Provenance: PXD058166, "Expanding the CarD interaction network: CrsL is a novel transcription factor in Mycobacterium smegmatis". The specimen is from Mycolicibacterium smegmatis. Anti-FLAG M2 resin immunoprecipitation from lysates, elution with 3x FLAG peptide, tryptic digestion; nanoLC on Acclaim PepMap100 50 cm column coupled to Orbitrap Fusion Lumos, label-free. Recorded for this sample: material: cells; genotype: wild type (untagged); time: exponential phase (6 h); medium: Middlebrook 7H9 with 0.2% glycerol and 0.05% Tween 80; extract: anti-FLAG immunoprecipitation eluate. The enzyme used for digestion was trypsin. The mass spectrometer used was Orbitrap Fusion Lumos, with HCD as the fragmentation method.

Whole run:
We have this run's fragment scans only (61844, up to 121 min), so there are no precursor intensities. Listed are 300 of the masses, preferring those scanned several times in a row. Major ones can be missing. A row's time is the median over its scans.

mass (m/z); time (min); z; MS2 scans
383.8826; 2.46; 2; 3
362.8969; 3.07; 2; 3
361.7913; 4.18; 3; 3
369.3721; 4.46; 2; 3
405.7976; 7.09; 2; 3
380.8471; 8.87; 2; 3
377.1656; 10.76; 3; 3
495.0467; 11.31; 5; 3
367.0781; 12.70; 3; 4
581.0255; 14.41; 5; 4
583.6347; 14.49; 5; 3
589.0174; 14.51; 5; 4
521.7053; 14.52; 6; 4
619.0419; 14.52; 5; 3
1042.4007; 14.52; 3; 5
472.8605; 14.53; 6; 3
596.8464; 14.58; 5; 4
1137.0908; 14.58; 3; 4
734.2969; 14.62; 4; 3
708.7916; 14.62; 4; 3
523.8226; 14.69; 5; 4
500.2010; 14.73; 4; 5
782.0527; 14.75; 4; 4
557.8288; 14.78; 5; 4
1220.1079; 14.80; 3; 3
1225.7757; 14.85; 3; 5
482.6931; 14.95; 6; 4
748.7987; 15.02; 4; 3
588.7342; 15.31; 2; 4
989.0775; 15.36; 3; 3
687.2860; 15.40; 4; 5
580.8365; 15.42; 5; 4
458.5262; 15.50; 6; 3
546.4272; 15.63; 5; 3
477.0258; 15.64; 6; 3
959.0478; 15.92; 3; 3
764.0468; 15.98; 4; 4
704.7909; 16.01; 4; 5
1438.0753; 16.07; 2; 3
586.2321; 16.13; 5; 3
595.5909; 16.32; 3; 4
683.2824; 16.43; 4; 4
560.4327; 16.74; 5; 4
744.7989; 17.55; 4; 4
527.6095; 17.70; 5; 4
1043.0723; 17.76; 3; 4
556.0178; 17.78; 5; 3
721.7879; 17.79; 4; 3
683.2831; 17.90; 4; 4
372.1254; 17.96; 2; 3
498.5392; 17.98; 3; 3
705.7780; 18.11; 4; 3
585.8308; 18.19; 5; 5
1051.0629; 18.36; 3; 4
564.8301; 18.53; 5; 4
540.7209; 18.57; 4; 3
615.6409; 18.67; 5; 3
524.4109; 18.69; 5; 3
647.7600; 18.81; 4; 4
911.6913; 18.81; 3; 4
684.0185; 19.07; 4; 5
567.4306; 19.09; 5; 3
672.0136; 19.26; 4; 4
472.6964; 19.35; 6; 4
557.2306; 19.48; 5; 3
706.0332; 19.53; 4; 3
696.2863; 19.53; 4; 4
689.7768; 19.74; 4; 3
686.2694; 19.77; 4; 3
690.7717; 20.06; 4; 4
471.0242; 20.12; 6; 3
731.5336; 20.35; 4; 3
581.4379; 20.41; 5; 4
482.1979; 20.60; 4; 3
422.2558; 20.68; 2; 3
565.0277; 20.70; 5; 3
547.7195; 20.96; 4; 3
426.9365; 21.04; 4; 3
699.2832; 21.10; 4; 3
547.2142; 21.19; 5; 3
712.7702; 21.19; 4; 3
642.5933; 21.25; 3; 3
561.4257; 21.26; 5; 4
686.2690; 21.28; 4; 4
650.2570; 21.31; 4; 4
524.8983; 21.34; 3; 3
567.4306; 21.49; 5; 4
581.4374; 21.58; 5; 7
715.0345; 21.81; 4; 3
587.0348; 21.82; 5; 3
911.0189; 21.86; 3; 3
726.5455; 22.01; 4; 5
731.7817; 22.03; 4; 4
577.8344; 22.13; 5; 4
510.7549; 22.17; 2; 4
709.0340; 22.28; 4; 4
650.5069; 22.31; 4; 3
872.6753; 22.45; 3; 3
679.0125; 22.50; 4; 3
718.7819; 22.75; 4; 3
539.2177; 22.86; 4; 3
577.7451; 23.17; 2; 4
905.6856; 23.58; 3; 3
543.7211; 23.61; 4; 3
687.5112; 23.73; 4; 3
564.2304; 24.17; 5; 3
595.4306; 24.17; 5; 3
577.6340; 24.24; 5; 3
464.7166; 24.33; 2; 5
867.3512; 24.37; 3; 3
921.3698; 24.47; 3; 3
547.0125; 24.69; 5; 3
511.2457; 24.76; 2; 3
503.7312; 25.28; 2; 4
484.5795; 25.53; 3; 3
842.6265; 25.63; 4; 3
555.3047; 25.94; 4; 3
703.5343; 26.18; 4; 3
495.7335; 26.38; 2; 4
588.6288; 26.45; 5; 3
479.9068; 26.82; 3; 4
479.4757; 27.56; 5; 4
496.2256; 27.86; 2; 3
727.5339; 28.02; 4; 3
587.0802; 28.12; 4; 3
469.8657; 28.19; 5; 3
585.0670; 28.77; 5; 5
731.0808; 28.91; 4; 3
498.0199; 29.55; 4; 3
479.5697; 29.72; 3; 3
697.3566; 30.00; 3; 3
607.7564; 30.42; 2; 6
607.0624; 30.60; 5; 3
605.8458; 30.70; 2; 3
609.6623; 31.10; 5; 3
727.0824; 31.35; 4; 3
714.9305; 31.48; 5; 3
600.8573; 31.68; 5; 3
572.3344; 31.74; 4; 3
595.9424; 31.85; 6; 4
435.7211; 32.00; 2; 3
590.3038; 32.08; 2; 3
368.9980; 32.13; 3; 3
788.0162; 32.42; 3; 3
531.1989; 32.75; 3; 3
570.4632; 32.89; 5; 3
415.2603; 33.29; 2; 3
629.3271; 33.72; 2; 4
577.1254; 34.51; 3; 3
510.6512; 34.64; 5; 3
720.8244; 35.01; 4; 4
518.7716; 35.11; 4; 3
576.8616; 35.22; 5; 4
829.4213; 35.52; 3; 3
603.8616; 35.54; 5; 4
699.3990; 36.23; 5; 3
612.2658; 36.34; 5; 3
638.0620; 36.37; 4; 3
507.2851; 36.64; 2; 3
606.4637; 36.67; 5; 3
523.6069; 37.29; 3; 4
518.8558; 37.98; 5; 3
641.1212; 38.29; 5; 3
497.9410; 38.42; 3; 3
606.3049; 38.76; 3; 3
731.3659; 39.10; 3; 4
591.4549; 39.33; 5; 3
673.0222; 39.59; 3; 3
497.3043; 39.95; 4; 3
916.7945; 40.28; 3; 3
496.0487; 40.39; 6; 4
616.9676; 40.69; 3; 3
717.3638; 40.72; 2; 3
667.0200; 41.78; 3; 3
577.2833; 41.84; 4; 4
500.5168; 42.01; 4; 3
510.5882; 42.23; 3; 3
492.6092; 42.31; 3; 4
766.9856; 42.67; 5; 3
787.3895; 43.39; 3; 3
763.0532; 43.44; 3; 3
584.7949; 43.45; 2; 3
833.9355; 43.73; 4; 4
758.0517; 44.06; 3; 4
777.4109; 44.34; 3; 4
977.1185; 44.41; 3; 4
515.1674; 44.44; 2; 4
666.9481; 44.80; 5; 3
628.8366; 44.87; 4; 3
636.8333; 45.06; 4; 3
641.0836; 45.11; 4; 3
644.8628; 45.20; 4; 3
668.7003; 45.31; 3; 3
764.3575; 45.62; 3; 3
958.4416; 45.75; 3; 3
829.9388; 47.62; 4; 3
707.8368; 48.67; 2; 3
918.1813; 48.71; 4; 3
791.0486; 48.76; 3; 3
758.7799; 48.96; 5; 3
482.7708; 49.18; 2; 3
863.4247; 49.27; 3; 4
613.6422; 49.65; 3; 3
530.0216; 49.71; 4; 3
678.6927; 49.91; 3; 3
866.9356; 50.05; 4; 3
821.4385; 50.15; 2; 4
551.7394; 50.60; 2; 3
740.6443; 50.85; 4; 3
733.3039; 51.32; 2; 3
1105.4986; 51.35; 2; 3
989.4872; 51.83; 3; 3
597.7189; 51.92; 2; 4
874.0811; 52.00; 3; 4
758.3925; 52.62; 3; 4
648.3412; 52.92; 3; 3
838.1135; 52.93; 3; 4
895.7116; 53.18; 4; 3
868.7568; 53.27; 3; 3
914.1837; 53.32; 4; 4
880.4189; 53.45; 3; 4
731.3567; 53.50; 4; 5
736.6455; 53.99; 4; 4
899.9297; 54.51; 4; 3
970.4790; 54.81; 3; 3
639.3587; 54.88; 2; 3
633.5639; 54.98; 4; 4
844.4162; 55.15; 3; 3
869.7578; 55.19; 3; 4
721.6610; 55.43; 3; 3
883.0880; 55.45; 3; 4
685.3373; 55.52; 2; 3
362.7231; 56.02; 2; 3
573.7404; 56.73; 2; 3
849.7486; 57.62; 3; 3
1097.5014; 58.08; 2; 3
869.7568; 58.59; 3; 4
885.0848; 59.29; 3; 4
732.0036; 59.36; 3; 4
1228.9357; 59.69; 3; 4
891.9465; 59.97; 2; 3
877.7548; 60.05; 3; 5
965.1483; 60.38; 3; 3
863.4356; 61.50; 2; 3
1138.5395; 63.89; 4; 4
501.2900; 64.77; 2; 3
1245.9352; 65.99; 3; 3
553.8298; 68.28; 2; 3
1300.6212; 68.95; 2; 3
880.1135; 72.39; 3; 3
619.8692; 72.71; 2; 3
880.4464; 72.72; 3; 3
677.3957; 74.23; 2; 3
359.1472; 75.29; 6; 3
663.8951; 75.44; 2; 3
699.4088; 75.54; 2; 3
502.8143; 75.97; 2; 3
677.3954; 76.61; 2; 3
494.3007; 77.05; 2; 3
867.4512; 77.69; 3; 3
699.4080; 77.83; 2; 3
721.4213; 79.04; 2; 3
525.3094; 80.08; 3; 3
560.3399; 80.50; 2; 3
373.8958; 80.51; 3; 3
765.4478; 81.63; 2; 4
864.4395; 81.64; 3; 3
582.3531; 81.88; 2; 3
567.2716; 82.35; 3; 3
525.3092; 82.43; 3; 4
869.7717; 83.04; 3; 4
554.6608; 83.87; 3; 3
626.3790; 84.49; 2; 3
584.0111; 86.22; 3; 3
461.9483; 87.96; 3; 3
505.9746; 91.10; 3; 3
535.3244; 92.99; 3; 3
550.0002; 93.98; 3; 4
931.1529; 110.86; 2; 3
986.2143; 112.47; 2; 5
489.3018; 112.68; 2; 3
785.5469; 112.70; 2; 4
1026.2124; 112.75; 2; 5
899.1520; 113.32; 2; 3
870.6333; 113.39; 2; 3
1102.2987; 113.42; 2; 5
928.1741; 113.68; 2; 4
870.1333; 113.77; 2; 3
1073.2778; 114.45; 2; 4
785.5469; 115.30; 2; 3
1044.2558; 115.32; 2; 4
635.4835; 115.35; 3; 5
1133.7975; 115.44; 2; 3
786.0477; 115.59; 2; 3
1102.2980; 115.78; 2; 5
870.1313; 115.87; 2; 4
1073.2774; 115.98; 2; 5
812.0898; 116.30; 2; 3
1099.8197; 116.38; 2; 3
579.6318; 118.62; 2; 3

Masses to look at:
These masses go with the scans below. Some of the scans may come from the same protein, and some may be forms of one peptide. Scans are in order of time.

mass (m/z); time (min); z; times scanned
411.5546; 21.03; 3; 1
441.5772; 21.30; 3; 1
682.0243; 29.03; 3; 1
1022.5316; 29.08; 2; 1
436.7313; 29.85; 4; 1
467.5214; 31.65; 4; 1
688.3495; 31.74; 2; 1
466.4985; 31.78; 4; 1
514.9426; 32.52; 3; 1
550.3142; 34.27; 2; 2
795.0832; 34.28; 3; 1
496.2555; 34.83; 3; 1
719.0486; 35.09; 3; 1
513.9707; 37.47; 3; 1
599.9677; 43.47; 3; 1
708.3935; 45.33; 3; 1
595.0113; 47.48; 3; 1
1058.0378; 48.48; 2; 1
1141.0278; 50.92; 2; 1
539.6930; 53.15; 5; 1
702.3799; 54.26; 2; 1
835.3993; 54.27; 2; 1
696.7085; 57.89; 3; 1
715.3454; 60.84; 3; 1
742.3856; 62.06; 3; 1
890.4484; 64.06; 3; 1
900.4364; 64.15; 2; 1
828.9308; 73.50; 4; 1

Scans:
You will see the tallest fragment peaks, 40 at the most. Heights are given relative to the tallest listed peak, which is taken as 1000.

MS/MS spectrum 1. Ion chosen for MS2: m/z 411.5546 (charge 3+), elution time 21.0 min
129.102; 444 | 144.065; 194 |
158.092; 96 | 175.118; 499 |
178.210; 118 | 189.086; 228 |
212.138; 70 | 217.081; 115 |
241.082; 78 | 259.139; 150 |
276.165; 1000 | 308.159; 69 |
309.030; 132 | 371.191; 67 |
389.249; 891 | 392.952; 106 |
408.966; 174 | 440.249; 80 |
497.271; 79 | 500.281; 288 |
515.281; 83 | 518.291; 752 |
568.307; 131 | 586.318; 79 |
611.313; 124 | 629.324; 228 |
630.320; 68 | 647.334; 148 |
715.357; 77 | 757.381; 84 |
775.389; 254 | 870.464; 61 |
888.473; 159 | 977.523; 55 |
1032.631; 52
Rank 1: DTKLGAEEITR, probability 0.99
Protein: DNA-directed RNA polymerase subunit beta (rpoB, P60281)
Identified fragments: y(2) = 276.165, y(3) = 389.249, y(4) = 518.291, y(1) = 175.118, y(4)-H2O = 500.281, y(7) = 775.389, a(2) = 189.086, y(5)-H2O = 629.324, y(8) = 888.473, y(2)-NH3 = 259.139, y(5) = 647.334, b(6)-H2O = 568.307, b(2) = 217.081, y(1)-NH3 = 158.092, y(7)-H2O = 757.381, b(5) = 515.281, b(4)-H2O = 440.249, b(5)-H2O = 497.271, b(6) = 586.318, b(7) = 715.357, int LGAE = 371.191, y(8)-H2O = 870.464

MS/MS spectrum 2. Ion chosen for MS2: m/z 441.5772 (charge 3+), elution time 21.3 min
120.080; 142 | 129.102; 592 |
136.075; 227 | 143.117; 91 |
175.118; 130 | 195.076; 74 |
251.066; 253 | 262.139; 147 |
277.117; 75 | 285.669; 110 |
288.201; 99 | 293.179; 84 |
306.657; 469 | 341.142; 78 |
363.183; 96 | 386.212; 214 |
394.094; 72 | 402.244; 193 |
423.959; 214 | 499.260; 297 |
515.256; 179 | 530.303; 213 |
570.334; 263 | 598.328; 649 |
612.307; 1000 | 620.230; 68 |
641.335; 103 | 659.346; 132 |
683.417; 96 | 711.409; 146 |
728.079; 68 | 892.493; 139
Rank 1: GRDVAVLPENPR, probability 0.99
Protein: Uncharacterized protein (MSMEI_1229, I7F7Z3)
Identified fragments: y(5) = 612.307, b(6) = 598.328, y(5)++ = 306.657, b(5) = 499.260, a(6) = 570.334, y(3) = 386.212, y(4) = 515.256, b(7) = 711.409, y(1) = 175.118, a(7) = 683.417, int PEN = 341.142

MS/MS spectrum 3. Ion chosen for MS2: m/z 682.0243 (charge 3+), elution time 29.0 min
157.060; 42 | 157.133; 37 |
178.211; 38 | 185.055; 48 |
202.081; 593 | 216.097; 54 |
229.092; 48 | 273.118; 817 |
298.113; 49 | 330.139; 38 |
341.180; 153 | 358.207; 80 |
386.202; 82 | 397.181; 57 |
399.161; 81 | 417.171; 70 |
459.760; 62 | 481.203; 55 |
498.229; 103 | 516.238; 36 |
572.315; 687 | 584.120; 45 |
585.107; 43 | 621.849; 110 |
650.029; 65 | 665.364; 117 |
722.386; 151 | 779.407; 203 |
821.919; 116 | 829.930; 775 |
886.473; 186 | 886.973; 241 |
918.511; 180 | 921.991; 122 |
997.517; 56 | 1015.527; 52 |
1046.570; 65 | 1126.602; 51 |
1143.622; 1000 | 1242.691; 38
Rank 1: SNAITNNSVPGAPNRVSFAK, probability 0.99
Protein: DNA-directed RNA polymerase subunit beta (rpoB, P60281)
Identified fragments: y(11) = 1143.622, b(3) = 273.118, y(16)++ = 829.930, y(11)++ = 572.315, b(2) = 202.081, y(17)++ isotope = 886.973, y(15)++ = 779.407, y(17)++ = 886.473, y(8) = 918.511, int SVPG = 341.180, y(14)++ = 722.386, y(18)++ = 921.991, y(13)++ = 665.364, y(12)++ = 621.849, b(4) = 386.202, a(4) = 358.207, int TNNS = 417.171, y(10) = 1046.570, y(8)++ = 459.760, int TN = 216.097, y(11)-NH3 = 1126.602, int NN = 229.092, b(2)-NH3 = 185.055, y(12) = 1242.691, int TNN = 330.139

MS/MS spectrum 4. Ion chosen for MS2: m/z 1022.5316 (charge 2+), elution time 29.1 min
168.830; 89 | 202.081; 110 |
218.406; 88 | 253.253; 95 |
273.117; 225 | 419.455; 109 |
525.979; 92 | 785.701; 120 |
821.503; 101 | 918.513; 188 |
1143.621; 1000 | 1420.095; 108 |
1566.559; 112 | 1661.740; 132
Same neutral mass as scan 3, in a different charge state and at about the same time. Shared peaks include scan 3's b(2), b(3), y(8) and y(11).
Rank 1: SNAITNNSVPGAPNRVSFAK, probability 0.60
Protein: DNA-directed RNA polymerase subunit beta (rpoB, P60281), if the peptide is right
Identified fragments: y(11) = 1143.621, b(3) = 273.117, y(8) = 918.513, b(2) = 202.081

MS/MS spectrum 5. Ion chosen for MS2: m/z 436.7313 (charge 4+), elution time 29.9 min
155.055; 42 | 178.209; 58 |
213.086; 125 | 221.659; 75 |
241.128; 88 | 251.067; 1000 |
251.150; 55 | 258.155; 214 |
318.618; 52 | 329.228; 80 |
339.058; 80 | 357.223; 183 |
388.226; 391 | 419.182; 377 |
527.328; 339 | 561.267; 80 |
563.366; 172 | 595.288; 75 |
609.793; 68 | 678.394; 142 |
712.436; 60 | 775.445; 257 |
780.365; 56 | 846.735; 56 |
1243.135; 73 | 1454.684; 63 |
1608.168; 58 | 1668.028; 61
Rank 1: TRVIGPDDDPDFLRK, probability 0.90
Protein: Uncharacterized protein (MSMEG_0976, A0QR40)
Identified fragments: y(6)++ = 388.226, b(5) = 527.328, y(6) = 775.445, b(2) = 258.155, b(3) = 357.223, y(4) = 563.366, y(5) = 678.394, int PD = 213.086, b(2)-NH3 = 241.128, a(3) = 329.228

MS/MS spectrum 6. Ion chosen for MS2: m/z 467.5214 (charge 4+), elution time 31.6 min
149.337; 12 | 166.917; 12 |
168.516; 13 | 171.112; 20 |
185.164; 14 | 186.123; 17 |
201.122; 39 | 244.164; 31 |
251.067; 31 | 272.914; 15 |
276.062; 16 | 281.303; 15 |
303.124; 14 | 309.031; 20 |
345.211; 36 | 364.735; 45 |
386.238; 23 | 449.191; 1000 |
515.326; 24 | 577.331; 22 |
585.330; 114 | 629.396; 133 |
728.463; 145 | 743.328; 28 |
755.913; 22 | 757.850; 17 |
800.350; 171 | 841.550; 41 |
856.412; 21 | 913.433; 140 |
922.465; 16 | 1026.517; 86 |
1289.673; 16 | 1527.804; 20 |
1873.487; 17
Rank 1: IGAEVRDGDILVGKVTPK, probability 0.90
Protein: DNA-directed RNA polymerase subunit beta (rpoB, P60281)
Identified fragments: y(7) = 728.463, b(9) = 913.433, y(6) = 629.396, y(17)+++ = 585.330, b(10) = 1026.517, y(7)++ = 364.735, y(8) = 841.550, y(3) = 345.211, y(2) = 244.164, int GKVT = 386.238, b(2) = 171.112

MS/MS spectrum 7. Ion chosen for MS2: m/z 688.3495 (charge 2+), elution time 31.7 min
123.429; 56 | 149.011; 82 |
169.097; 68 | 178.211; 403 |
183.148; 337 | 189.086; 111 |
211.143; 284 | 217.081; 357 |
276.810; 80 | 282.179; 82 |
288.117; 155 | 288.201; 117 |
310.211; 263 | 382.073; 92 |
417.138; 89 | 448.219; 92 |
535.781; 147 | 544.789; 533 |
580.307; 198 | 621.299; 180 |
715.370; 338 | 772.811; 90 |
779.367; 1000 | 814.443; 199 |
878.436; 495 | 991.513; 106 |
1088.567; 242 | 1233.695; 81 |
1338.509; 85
Rank 1: SEAPLVGTGM[+15.9949]ELR, probability 0.99
Protein: DNA-directed RNA polymerase subunit beta (rpoB, P60281)
Identified fragments: y(7) = 779.367, y(10)++ = 544.789, y(8) = 878.436, b(2) = 217.081, y(7)-CH4SO = 715.370, int PL-CO = 183.148, int PL = 211.143, int PLV = 310.211, y(10) = 1088.567, y(11)++ = 580.307, y(5) = 621.299, b(3) = 288.117, y(10)-H2O++ = 535.781, y(2) = 288.201, a(2) = 189.086, y(9) = 991.513, int APL = 282.179, int AP = 169.097

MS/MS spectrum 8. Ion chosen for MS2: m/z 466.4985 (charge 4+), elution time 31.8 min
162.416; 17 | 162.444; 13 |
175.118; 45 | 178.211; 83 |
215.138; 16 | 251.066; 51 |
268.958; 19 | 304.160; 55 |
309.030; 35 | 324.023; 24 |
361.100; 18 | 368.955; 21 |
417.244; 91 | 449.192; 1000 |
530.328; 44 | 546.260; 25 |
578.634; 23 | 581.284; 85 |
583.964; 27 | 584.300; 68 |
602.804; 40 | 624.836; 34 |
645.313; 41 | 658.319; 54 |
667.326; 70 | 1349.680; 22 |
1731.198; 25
Rank 1: LTERDFRDQATLIER, probability 0.99
Protein: Uncharacterized protein (MSMEI_1229, I7F7Z3)
Identified fragments: y(3) = 417.244, b(9)++ = 581.284, b(11)++ = 667.326, y(2) = 304.160, b(11)-H2O++ = 658.319, y(1) = 175.118, y(4) = 530.328, y(10)++ = 624.836, y(14)+++ = 583.964, b(2) = 215.138

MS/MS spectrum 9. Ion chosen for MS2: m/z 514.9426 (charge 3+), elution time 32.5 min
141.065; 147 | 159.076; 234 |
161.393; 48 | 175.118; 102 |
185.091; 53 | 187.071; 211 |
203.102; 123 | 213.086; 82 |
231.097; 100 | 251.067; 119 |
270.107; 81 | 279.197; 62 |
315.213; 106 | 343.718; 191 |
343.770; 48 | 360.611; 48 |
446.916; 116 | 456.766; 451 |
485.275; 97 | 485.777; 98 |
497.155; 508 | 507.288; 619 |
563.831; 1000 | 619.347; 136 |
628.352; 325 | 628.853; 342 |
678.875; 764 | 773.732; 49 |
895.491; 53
Rank 1: GETELTPEERLLR, probability 0.99
Protein: DNA-directed RNA polymerase subunit beta (rpoB, P60281)
Identified fragments: y(9)++ = 563.831, y(11)++ = 678.875, y(8)++ = 507.288, y(7)++ = 456.766, y(10)++ isotope = 628.853, y(10)++ = 628.352, a(2) = 159.076, b(2) = 187.071, y(5)++ = 343.718, y(10)-H2O++ = 619.347, int ET-CO = 203.102, y(1) = 175.118, int ET = 231.097, int ET-H2O = 213.086, b(3)-H2O = 270.107, y(4)++ = 279.197, y(7)-NH3 = 895.491

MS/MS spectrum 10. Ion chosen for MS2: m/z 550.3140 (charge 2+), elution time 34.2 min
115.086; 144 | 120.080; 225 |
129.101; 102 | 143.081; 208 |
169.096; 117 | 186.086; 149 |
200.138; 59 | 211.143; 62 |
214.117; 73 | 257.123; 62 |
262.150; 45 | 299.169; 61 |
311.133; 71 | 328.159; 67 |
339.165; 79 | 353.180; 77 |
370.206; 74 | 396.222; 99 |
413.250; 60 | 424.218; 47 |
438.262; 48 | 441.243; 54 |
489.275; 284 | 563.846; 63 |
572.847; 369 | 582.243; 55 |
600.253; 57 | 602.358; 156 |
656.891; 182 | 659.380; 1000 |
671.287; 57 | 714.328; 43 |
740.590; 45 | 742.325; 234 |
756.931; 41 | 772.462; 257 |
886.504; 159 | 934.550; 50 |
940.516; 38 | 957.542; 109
Rank 1: AAANLGINLSR, probability 0.99
Protein: DNA-directed RNA polymerase subunit beta (rpoB, P60281)
Identified fragments: y(6) = 659.380, y(4) = 489.275, y(7) = 772.462, b(2) = 143.081, y(8) = 886.504, y(5) = 602.358, int AN = 186.086, a(2) = 115.086, y(9) = 957.542, int AANL = 370.206, b(3) = 214.117, b(4)-NH3 = 311.133, b(4) = 328.159, int AAN = 257.123, int ANL = 299.169, a(5) = 413.250, b(5) = 441.243, b(5)-NH3 = 424.218, y(2) = 262.150, y(9)-NH3 = 940.516

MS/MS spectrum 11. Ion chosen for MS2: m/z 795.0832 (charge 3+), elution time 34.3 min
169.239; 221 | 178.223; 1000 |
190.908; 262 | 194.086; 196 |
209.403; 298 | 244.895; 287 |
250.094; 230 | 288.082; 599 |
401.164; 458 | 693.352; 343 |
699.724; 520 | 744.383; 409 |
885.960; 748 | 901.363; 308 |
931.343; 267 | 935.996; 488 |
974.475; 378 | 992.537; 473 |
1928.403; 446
Rank 1: DGDILVGKVTPKGETELTPEER, probability 0.90
Protein: DNA-directed RNA polymerase subunit beta (rpoB, P60281)
Identified fragments: y(16)++ = 885.960, b(3) = 288.082, b(4) = 401.164, y(6) = 744.383, y(8) = 974.475, y(12)++ = 693.352

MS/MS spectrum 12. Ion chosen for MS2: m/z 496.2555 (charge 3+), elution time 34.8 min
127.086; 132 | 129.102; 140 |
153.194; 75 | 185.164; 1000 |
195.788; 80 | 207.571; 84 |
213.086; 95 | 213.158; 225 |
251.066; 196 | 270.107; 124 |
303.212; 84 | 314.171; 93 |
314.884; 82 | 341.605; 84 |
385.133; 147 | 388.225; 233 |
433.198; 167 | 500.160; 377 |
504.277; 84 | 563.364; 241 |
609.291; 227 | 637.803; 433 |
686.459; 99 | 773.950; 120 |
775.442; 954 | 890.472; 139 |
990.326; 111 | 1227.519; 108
Relative to scan 5, this peptide measures about 257.15 Da lighter. The peaks in common include that scan's y(4), y(6) and y(6)++.
Rank 1: VIGPDDDPDFLRK, probability 0.99
Protein: Uncharacterized protein (MSMEG_0976, A0QR40)
Identified fragments: a(2) = 185.164, y(6) = 775.442, y(11)++ = 637.803, y(4) = 563.364, y(6)++ = 388.225, y(10)++ = 609.291, b(2) = 213.158, int GPDD = 385.133, y(1)-H2O = 129.102, y(7) = 890.472, int GPD = 270.107, int PD = 213.086, y(2) = 303.212

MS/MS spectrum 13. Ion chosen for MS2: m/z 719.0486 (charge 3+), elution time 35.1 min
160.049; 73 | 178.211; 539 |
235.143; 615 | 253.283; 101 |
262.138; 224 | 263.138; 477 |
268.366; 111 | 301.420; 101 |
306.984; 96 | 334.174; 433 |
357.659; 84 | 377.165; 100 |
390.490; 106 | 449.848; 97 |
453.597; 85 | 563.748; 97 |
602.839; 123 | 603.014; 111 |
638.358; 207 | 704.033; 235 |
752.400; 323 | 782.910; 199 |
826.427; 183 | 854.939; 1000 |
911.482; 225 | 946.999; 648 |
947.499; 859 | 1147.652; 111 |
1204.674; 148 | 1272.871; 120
Rank 1: YVALGSSMAAGPGIKPSAPGAPR, probability 0.90
Protein: Conserved hypothetical hydrolase (MSMEI_0778, I7FED7)
Identified fragments: y(19)++ = 854.939, y(21)++ isotope = 947.499, y(21)++ = 946.999, a(2) = 235.143, b(2) = 263.138, b(3) = 334.174, y(8) = 752.400, y(20)++ = 911.482, y(14)++ = 638.358, y(17)++ = 782.910, y(18)++ = 826.427, y(13) = 1204.674, y(13)++ = 602.839, y(12) = 1147.652

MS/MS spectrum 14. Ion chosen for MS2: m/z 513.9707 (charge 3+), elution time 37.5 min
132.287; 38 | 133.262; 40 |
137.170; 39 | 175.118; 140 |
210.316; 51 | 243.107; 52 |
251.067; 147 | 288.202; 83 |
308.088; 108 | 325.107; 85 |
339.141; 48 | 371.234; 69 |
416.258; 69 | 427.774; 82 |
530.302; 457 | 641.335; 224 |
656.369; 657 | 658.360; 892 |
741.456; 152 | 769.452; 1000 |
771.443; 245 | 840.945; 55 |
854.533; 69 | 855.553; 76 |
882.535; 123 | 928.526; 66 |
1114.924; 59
Rank 1: LRTVGELIQNQIR, probability 0.99
Protein: DNA-directed RNA polymerase subunit beta (rpoB, P60281)
Identified fragments: b(7) = 769.452, y(5) = 658.360, b(6) = 656.369, y(4) = 530.302, y(6) = 771.443, y(5)-NH3 = 641.335, a(7) = 741.456, y(1) = 175.118, b(8) = 882.535, y(2) = 288.202, b(3) = 371.234, y(3) = 416.258, int QN = 243.107

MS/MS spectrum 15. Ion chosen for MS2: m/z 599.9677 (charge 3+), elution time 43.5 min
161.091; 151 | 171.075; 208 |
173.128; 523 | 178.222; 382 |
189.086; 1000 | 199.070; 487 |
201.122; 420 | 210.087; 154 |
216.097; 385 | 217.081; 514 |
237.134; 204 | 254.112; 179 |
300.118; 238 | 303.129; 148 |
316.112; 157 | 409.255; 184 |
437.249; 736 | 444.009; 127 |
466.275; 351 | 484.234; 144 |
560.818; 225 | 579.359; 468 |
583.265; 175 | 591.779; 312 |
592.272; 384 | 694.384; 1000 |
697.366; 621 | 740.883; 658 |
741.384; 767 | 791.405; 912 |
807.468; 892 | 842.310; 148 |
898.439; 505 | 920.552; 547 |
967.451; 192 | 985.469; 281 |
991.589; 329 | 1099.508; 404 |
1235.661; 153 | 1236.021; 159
Rank 1: DTTSGTDEALLDIYRK, probability 0.99
Protein: DNA-directed RNA polymerase subunit beta (rpoB, P60281)
Identified fragments: a(2) = 189.086, y(5) = 694.384, y(14)++ = 791.405, y(6) = 807.468, y(13)++ isotope = 741.384, y(13)++ = 740.883, y(12)++ = 697.366, y(7) = 920.552, b(2) = 217.081, b(2)-H2O = 199.070, y(4) = 579.359, y(3) = 466.275, y(8) = 991.589, b(3)-H2O = 300.118, y(9)++ = 560.818, int DEA = 316.112, y(10) = 1235.661

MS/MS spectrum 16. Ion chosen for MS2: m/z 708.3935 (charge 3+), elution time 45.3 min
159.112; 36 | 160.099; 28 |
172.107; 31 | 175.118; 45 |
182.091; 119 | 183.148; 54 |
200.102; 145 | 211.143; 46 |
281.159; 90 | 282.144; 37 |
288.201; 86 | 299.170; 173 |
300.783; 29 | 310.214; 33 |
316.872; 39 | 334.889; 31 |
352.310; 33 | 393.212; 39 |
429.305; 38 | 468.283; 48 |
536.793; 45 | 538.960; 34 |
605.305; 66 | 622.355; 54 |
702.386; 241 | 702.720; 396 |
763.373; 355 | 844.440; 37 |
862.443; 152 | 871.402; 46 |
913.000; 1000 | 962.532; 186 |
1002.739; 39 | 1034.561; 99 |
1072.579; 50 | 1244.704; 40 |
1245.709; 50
Rank 1: QAVPLVRSEAPLVGTGMELR, probability 0.90
Protein: DNA-directed RNA polymerase subunit beta (rpoB, P60281)
Identified fragments: y(17)++ = 913.000, p-NH3+++ = 702.720, y(7) = 763.373, p-H2O+++ = 702.386, y(18)++ = 962.532, b(3) = 299.170, y(8) = 862.443, b(2) = 200.102, b(2)-H2O = 182.091, b(10)-NH3 = 1034.561, b(3)-H2O = 281.159, y(2) = 288.201, y(5) = 605.305, int PL-CO = 183.148, b(12)-H2O++ = 622.355, y(10) = 1072.579, b(12)-NH3 isotope = 1245.709, int PLVGT = 468.283, int PL = 211.143, y(10)++ = 536.793, y(1) = 175.118, b(12)-NH3 = 1244.704, b(3)-NH3 = 282.144, int VPL = 310.214, a(2) = 172.107

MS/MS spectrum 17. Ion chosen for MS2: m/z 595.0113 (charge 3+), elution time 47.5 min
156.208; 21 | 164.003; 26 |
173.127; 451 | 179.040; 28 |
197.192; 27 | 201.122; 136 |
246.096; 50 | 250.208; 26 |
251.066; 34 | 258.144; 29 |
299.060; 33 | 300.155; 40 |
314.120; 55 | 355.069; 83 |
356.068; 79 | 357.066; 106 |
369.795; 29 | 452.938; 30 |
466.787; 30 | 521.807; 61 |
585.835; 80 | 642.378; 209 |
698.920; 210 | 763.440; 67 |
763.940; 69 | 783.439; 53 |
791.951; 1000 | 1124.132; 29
Rank 1: TVGELIQNQIRVGLSR, probability 0.90
Protein: DNA-directed RNA polymerase subunit beta (rpoB, P60281)
Identified fragments: y(14)++ = 791.951, a(2) = 173.127, y(12)++ = 698.920, y(11)++ = 642.378, b(2) = 201.122, y(10)++ = 585.835, y(13)++ isotope = 763.940, y(13)++ = 763.440, y(9)++ = 521.807, y(14)-NH3++ = 783.439, int GEL = 300.155, b(3) = 258.144

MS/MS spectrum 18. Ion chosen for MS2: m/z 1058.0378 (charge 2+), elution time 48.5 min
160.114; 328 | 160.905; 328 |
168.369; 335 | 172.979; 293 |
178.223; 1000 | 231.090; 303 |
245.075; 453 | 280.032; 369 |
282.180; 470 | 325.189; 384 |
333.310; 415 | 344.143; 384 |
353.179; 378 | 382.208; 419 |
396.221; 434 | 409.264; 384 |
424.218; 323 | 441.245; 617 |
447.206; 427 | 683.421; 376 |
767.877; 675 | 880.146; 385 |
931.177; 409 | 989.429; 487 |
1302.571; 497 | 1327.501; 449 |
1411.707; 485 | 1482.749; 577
Rank 1: AAANLGINLSRNESASVEDLA, probability 0.60
Protein: DNA-directed RNA polymerase subunit beta (rpoB, P60281), if the peptide is right
Identified fragments: b(5) = 441.245, b(15) = 1482.749, b(14) = 1411.707, y(4) = 447.206, b(5)-NH3 = 424.218

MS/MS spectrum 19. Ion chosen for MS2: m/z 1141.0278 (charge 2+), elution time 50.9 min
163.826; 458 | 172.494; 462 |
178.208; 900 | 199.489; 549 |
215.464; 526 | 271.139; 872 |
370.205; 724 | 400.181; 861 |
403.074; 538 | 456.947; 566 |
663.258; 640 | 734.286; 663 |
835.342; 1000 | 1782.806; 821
Rank 1: VENGVVTDQIDYLTADEEDR, probability 0.90
Protein: DNA-directed RNA polymerase subunit beta (rpoB, P60281)
Identified fragments: y(7) = 835.342, int NGV = 271.139, b(4) = 400.181, y(15) = 1782.806, int NGVV = 370.205, y(6) = 734.286, y(5) = 663.258

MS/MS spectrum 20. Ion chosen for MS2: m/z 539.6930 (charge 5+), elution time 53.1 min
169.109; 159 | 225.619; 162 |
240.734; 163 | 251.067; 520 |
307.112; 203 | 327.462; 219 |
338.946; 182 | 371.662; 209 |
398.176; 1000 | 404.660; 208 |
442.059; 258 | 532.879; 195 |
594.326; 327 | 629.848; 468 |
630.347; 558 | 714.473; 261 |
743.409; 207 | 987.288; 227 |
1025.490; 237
Rank 1: LGGSSSHQSALLANLATSLFEHGRIK, probability 0.60
Protein: Large ribosomal subunit protein bL17 (rplQ, A0QSL9), if the peptide is right
Identified fragments: y(11)++ isotope = 630.347, y(11)++ = 629.848, y(10)++ = 594.326, b(11) = 1025.490, y(13)++ = 743.409

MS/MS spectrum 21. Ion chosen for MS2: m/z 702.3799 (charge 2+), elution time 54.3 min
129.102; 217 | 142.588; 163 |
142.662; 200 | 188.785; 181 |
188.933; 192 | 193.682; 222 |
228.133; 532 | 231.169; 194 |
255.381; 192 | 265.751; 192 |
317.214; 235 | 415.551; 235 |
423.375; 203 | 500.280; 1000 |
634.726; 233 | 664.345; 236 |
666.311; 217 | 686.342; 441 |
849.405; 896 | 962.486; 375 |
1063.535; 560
Rank 1: GVALTLYADPLDR, probability 0.99
Protein: Uncharacterized protein (MSMEI_1229, I7F7Z3)
Identified fragments: y(4) = 500.280, y(7) = 849.405, y(9) = 1063.535, b(3) = 228.133, y(6) = 686.342, y(8) = 962.486, a(2) = 129.102

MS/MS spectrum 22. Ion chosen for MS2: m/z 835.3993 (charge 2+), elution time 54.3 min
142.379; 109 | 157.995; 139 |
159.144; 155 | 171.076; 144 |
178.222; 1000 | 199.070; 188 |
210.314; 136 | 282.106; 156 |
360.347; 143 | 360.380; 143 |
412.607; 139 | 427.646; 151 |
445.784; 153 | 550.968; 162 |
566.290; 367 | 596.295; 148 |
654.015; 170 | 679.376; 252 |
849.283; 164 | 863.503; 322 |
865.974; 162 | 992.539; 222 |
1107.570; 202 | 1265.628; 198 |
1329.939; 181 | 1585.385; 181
Compared with scan 15, this peptide measures about 128.10 Da lighter. Moved by the same mass: that scan's y(5) to 566.290 (y(4) here), y(6) to 679.376 (y(5) here), y(8) to 863.503 (y(7) here), y(10) to 1107.570 (y(9) here).
Rank 1: DTTSGTDEALLDIYR, probability 0.90
Protein: DNA-directed RNA polymerase subunit beta (rpoB, P60281)
Identified fragments: y(4) = 566.290, y(7) = 863.503, y(5) = 679.376, y(8) = 992.539, y(9) = 1107.570, y(11) = 1265.628, b(2)-H2O = 199.070, y(10)-NH3++ = 596.295

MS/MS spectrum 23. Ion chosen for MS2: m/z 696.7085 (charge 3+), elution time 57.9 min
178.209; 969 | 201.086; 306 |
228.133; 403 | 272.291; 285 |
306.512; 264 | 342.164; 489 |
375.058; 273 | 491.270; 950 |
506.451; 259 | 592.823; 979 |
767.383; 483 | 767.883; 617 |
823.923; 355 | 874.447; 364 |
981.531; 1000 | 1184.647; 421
Rank 1: GVALTLYADPLDRQLWEK, probability 0.90
Protein: Uncharacterized protein (MSMEI_1229, I7F7Z3)
Identified fragments: y(9)++ = 592.823, y(12)++ isotope = 767.883, y(12)++ = 767.383, y(9) = 1184.647, b(3) = 228.133, y(14)++ = 874.447, y(13)++ = 823.923

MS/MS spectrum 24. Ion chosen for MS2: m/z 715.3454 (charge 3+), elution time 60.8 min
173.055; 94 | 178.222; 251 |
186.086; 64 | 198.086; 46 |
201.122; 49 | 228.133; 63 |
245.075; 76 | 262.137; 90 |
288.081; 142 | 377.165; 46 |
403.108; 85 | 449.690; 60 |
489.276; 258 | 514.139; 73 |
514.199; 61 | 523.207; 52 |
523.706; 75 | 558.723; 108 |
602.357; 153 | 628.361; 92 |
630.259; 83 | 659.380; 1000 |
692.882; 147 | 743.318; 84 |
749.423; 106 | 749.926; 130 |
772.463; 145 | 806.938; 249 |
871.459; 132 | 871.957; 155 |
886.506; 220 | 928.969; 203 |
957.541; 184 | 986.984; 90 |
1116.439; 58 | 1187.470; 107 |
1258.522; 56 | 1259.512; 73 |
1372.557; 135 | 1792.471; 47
Against scan 10, this peptide measures about 1044.40 Da heavier. The peaks in common include that scan's y(4), y(5), y(6), y(7), y(8) and y(9). Moved by the same mass: scan 10's b(2) to 1187.470 (b(11) here), b(3) to 1258.522 (b(12) here), b(4) to 1372.557 (b(13) here).
Rank 1: DGDDEDLERAAANLGINLSR, probability 0.99
Protein: DNA-directed RNA polymerase subunit beta (rpoB, P60281)
Identified fragments: y(6) = 659.380, y(4) = 489.276, y(15)++ = 806.938, y(8) = 886.506, y(17)++ = 928.969, y(9) = 957.541, y(16)++ isotope = 871.957, y(5) = 602.357, y(13)++ = 692.882, y(7) = 772.463, b(3) = 288.081, b(13) = 1372.557, y(16)++ = 871.459, y(14)++ isotope = 749.926, b(10)++ = 558.723, b(11) = 1187.470, y(14)++ = 749.423, b(2) = 173.055, y(12)++ = 628.361, b(4) = 403.108, b(14)++ = 743.318, int DE = 245.075, b(5)-H2O = 514.139, int AN = 186.086, int NL = 228.133, b(9)-H2O++ = 514.199, b(10) = 1116.439, b(12) = 1258.522, b(9)++ = 523.207, int LS = 201.122

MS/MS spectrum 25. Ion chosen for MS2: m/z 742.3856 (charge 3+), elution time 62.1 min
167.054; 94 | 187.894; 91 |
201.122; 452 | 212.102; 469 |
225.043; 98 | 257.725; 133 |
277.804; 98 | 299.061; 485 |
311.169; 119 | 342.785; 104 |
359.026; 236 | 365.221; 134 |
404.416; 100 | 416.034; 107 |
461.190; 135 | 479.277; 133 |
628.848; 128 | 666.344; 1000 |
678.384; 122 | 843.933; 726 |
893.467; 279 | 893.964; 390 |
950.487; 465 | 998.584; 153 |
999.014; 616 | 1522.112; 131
Rank 1: DIPNVSDEVLADLDERGIVR, probability 0.90
Protein: DNA-directed RNA polymerase subunit beta (rpoB, P60281)
Identified fragments: y(18)+++ = 666.344, y(15)++ = 843.933, y(18)++ = 999.014, int PN = 212.102, y(17)++ = 950.487, a(2) = 201.122, y(16)++ isotope = 893.964, y(16)++ = 893.467, y(6)++ = 365.221, y(8)++ = 479.277, y(11)++ = 628.848, y(12)++ = 678.384, int PNV = 311.169

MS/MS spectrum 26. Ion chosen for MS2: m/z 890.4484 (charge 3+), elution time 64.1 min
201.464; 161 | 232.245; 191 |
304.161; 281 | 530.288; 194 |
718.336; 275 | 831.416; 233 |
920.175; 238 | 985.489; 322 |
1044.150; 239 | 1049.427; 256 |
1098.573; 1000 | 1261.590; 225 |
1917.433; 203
Rank 1: LGAEEITRDIPNVSDEVLADLDER, probability 0.90
Protein: DNA-directed RNA polymerase subunit beta (rpoB, P60281)
Identified fragments: b(10) = 1098.573, b(9) = 985.489, y(2) = 304.161, y(6) = 718.336, y(7) = 831.416, y(11) = 1261.590

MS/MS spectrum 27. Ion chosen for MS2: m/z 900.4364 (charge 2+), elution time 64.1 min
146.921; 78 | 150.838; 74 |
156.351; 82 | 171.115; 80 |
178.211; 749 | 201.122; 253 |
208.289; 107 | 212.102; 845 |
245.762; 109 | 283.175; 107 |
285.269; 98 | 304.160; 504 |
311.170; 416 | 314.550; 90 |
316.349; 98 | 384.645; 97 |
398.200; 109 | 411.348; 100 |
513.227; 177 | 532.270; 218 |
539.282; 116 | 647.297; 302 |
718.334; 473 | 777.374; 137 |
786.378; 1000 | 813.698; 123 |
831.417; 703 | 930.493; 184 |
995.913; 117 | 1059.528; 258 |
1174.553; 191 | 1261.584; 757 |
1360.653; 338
Against scan 26, this peptide measures about 869.47 Da lighter. The peaks in common include that scan's y(2), y(6), y(7) and y(11).
Rank 1: DIPNVSDEVLADLDER, probability 0.99
Protein: DNA-directed RNA polymerase subunit beta (rpoB, P60281)
Identified fragments: y(14)++ = 786.378, int PN = 212.102, y(11) = 1261.584, y(7) = 831.417, y(2) = 304.160, y(6) = 718.334, int PNV = 311.170, y(12) = 1360.653, y(5) = 647.297, y(9) = 1059.528, a(2) = 201.122, y(4) = 532.270, y(10) = 1174.553, y(8) = 930.493, int PNVSD = 513.227, y(14)-H2O++ = 777.374, b(5) = 539.282, int PNVS = 398.200

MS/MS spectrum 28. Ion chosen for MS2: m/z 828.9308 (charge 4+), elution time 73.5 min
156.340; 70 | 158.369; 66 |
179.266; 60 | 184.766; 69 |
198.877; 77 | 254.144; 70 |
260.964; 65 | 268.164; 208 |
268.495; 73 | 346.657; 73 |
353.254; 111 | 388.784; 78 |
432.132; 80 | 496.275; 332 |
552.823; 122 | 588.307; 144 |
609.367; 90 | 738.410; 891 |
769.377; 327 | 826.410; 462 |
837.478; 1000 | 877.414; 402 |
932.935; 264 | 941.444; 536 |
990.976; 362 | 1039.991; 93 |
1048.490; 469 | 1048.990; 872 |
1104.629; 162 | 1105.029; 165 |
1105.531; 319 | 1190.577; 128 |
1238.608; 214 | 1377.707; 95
Rank 1: LREPLEVPGLLDVQTDSFEWLVGSDRWR, probability 0.90
Protein: DNA-directed RNA polymerase subunit beta (rpoB, P60281)
Identified fragments: b(7) = 837.478, b(6) = 738.410, y(17)++ isotope = 1048.990, y(15)++ = 941.444, y(17)++ = 1048.490, y(14)++ = 877.414, y(16)++ = 990.976, b(9)++ = 496.275, y(12)++ = 769.377, y(18)++ isotope = 1105.531, y(15)-NH3++ = 932.935, y(21)++ = 1238.608, int PGL = 268.164, y(18)++ = 1105.029, b(10) = 1104.629, b(10)++ = 552.823, b(5) = 609.367

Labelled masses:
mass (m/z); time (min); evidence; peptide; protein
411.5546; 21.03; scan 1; DTKLGAEEITR; rpoB
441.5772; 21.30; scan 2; GRDVAVLPENPR; Uncharacterized protein (I7F7Z3)
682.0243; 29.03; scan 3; SNAITNNSVPGAPNRVSFAK; rpoB
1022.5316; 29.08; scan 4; SNAITNNSVPGAPNRVSFAK (uncertain); rpoB, if the peptide is right
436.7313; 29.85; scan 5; TRVIGPDDDPDFLRK; Uncharacterized protein (A0QR40)
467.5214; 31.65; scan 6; IGAEVRDGDILVGKVTPK; rpoB
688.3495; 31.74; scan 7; SEAPLVGTGM[+15.9949]ELR; rpoB
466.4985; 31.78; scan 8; LTERDFRDQATLIER; Uncharacterized protein (I7F7Z3)
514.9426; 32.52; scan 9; GETELTPEERLLR; rpoB
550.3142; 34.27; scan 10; AAANLGINLSR; rpoB
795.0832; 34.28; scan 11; DGDILVGKVTPKGETELTPEER; rpoB
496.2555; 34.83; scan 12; VIGPDDDPDFLRK; Uncharacterized protein (A0QR40)
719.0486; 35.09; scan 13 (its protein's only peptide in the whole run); YVALGSSMAAGPGIKPSAPGAPR; Conserved hypothetical hydrolase (I7FED7) (rests on one peptide)
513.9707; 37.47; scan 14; LRTVGELIQNQIR; rpoB
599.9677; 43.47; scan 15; DTTSGTDEALLDIYRK; rpoB
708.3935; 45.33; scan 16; QAVPLVRSEAPLVGTGMELR; rpoB
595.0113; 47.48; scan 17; TVGELIQNQIRVGLSR; rpoB
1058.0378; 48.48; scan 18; AAANLGINLSRNESASVEDLA (uncertain); rpoB, if the peptide is right
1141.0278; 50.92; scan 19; VENGVVTDQIDYLTADEEDR; rpoB
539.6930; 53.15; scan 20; LGGSSSHQSALLANLATSLFEHGRIK (uncertain); rplQ, if the peptide is right
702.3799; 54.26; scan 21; GVALTLYADPLDR; Uncharacterized protein (I7F7Z3)
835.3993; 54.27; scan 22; DTTSGTDEALLDIYR; rpoB
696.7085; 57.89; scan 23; GVALTLYADPLDRQLWEK; Uncharacterized protein (I7F7Z3)
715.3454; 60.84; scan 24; DGDDEDLERAAANLGINLSR; rpoB
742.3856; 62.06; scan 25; DIPNVSDEVLADLDERGIVR; rpoB
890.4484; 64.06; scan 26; LGAEEITRDIPNVSDEVLADLDER; rpoB
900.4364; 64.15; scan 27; DIPNVSDEVLADLDER; rpoB
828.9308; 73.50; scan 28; LREPLEVPGLLDVQTDSFEWLVGSDRWR; rpoB

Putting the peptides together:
- Scans 1, 3, 6, 7, 9, 10, 11, 14, 15, 16, 17, 19, 22, 24, 25, 26, 27 and 28: 18 peptides of DNA-directed RNA polymerase subunit beta (rpoB, P60281). These scans cover residues 15-62, 256-271, 369-386, 510-529, 605-624, 752-813 and 1140-1159 of its 1169 residues. Scans 4 and 18 may belong here too.
- Scans 2, 8, 21 and 23: 4 peptides of Uncharacterized protein (MSMEI_1229, I7F7Z3). These scans cover residues 245-259, 314-325 and 408-425 of its 512 residues.
- Scans 5 and 12: 2 peptides of Uncharacterized protein (MSMEG_0976, A0QR40). These scans cover residues 30-44 of its 54 residues.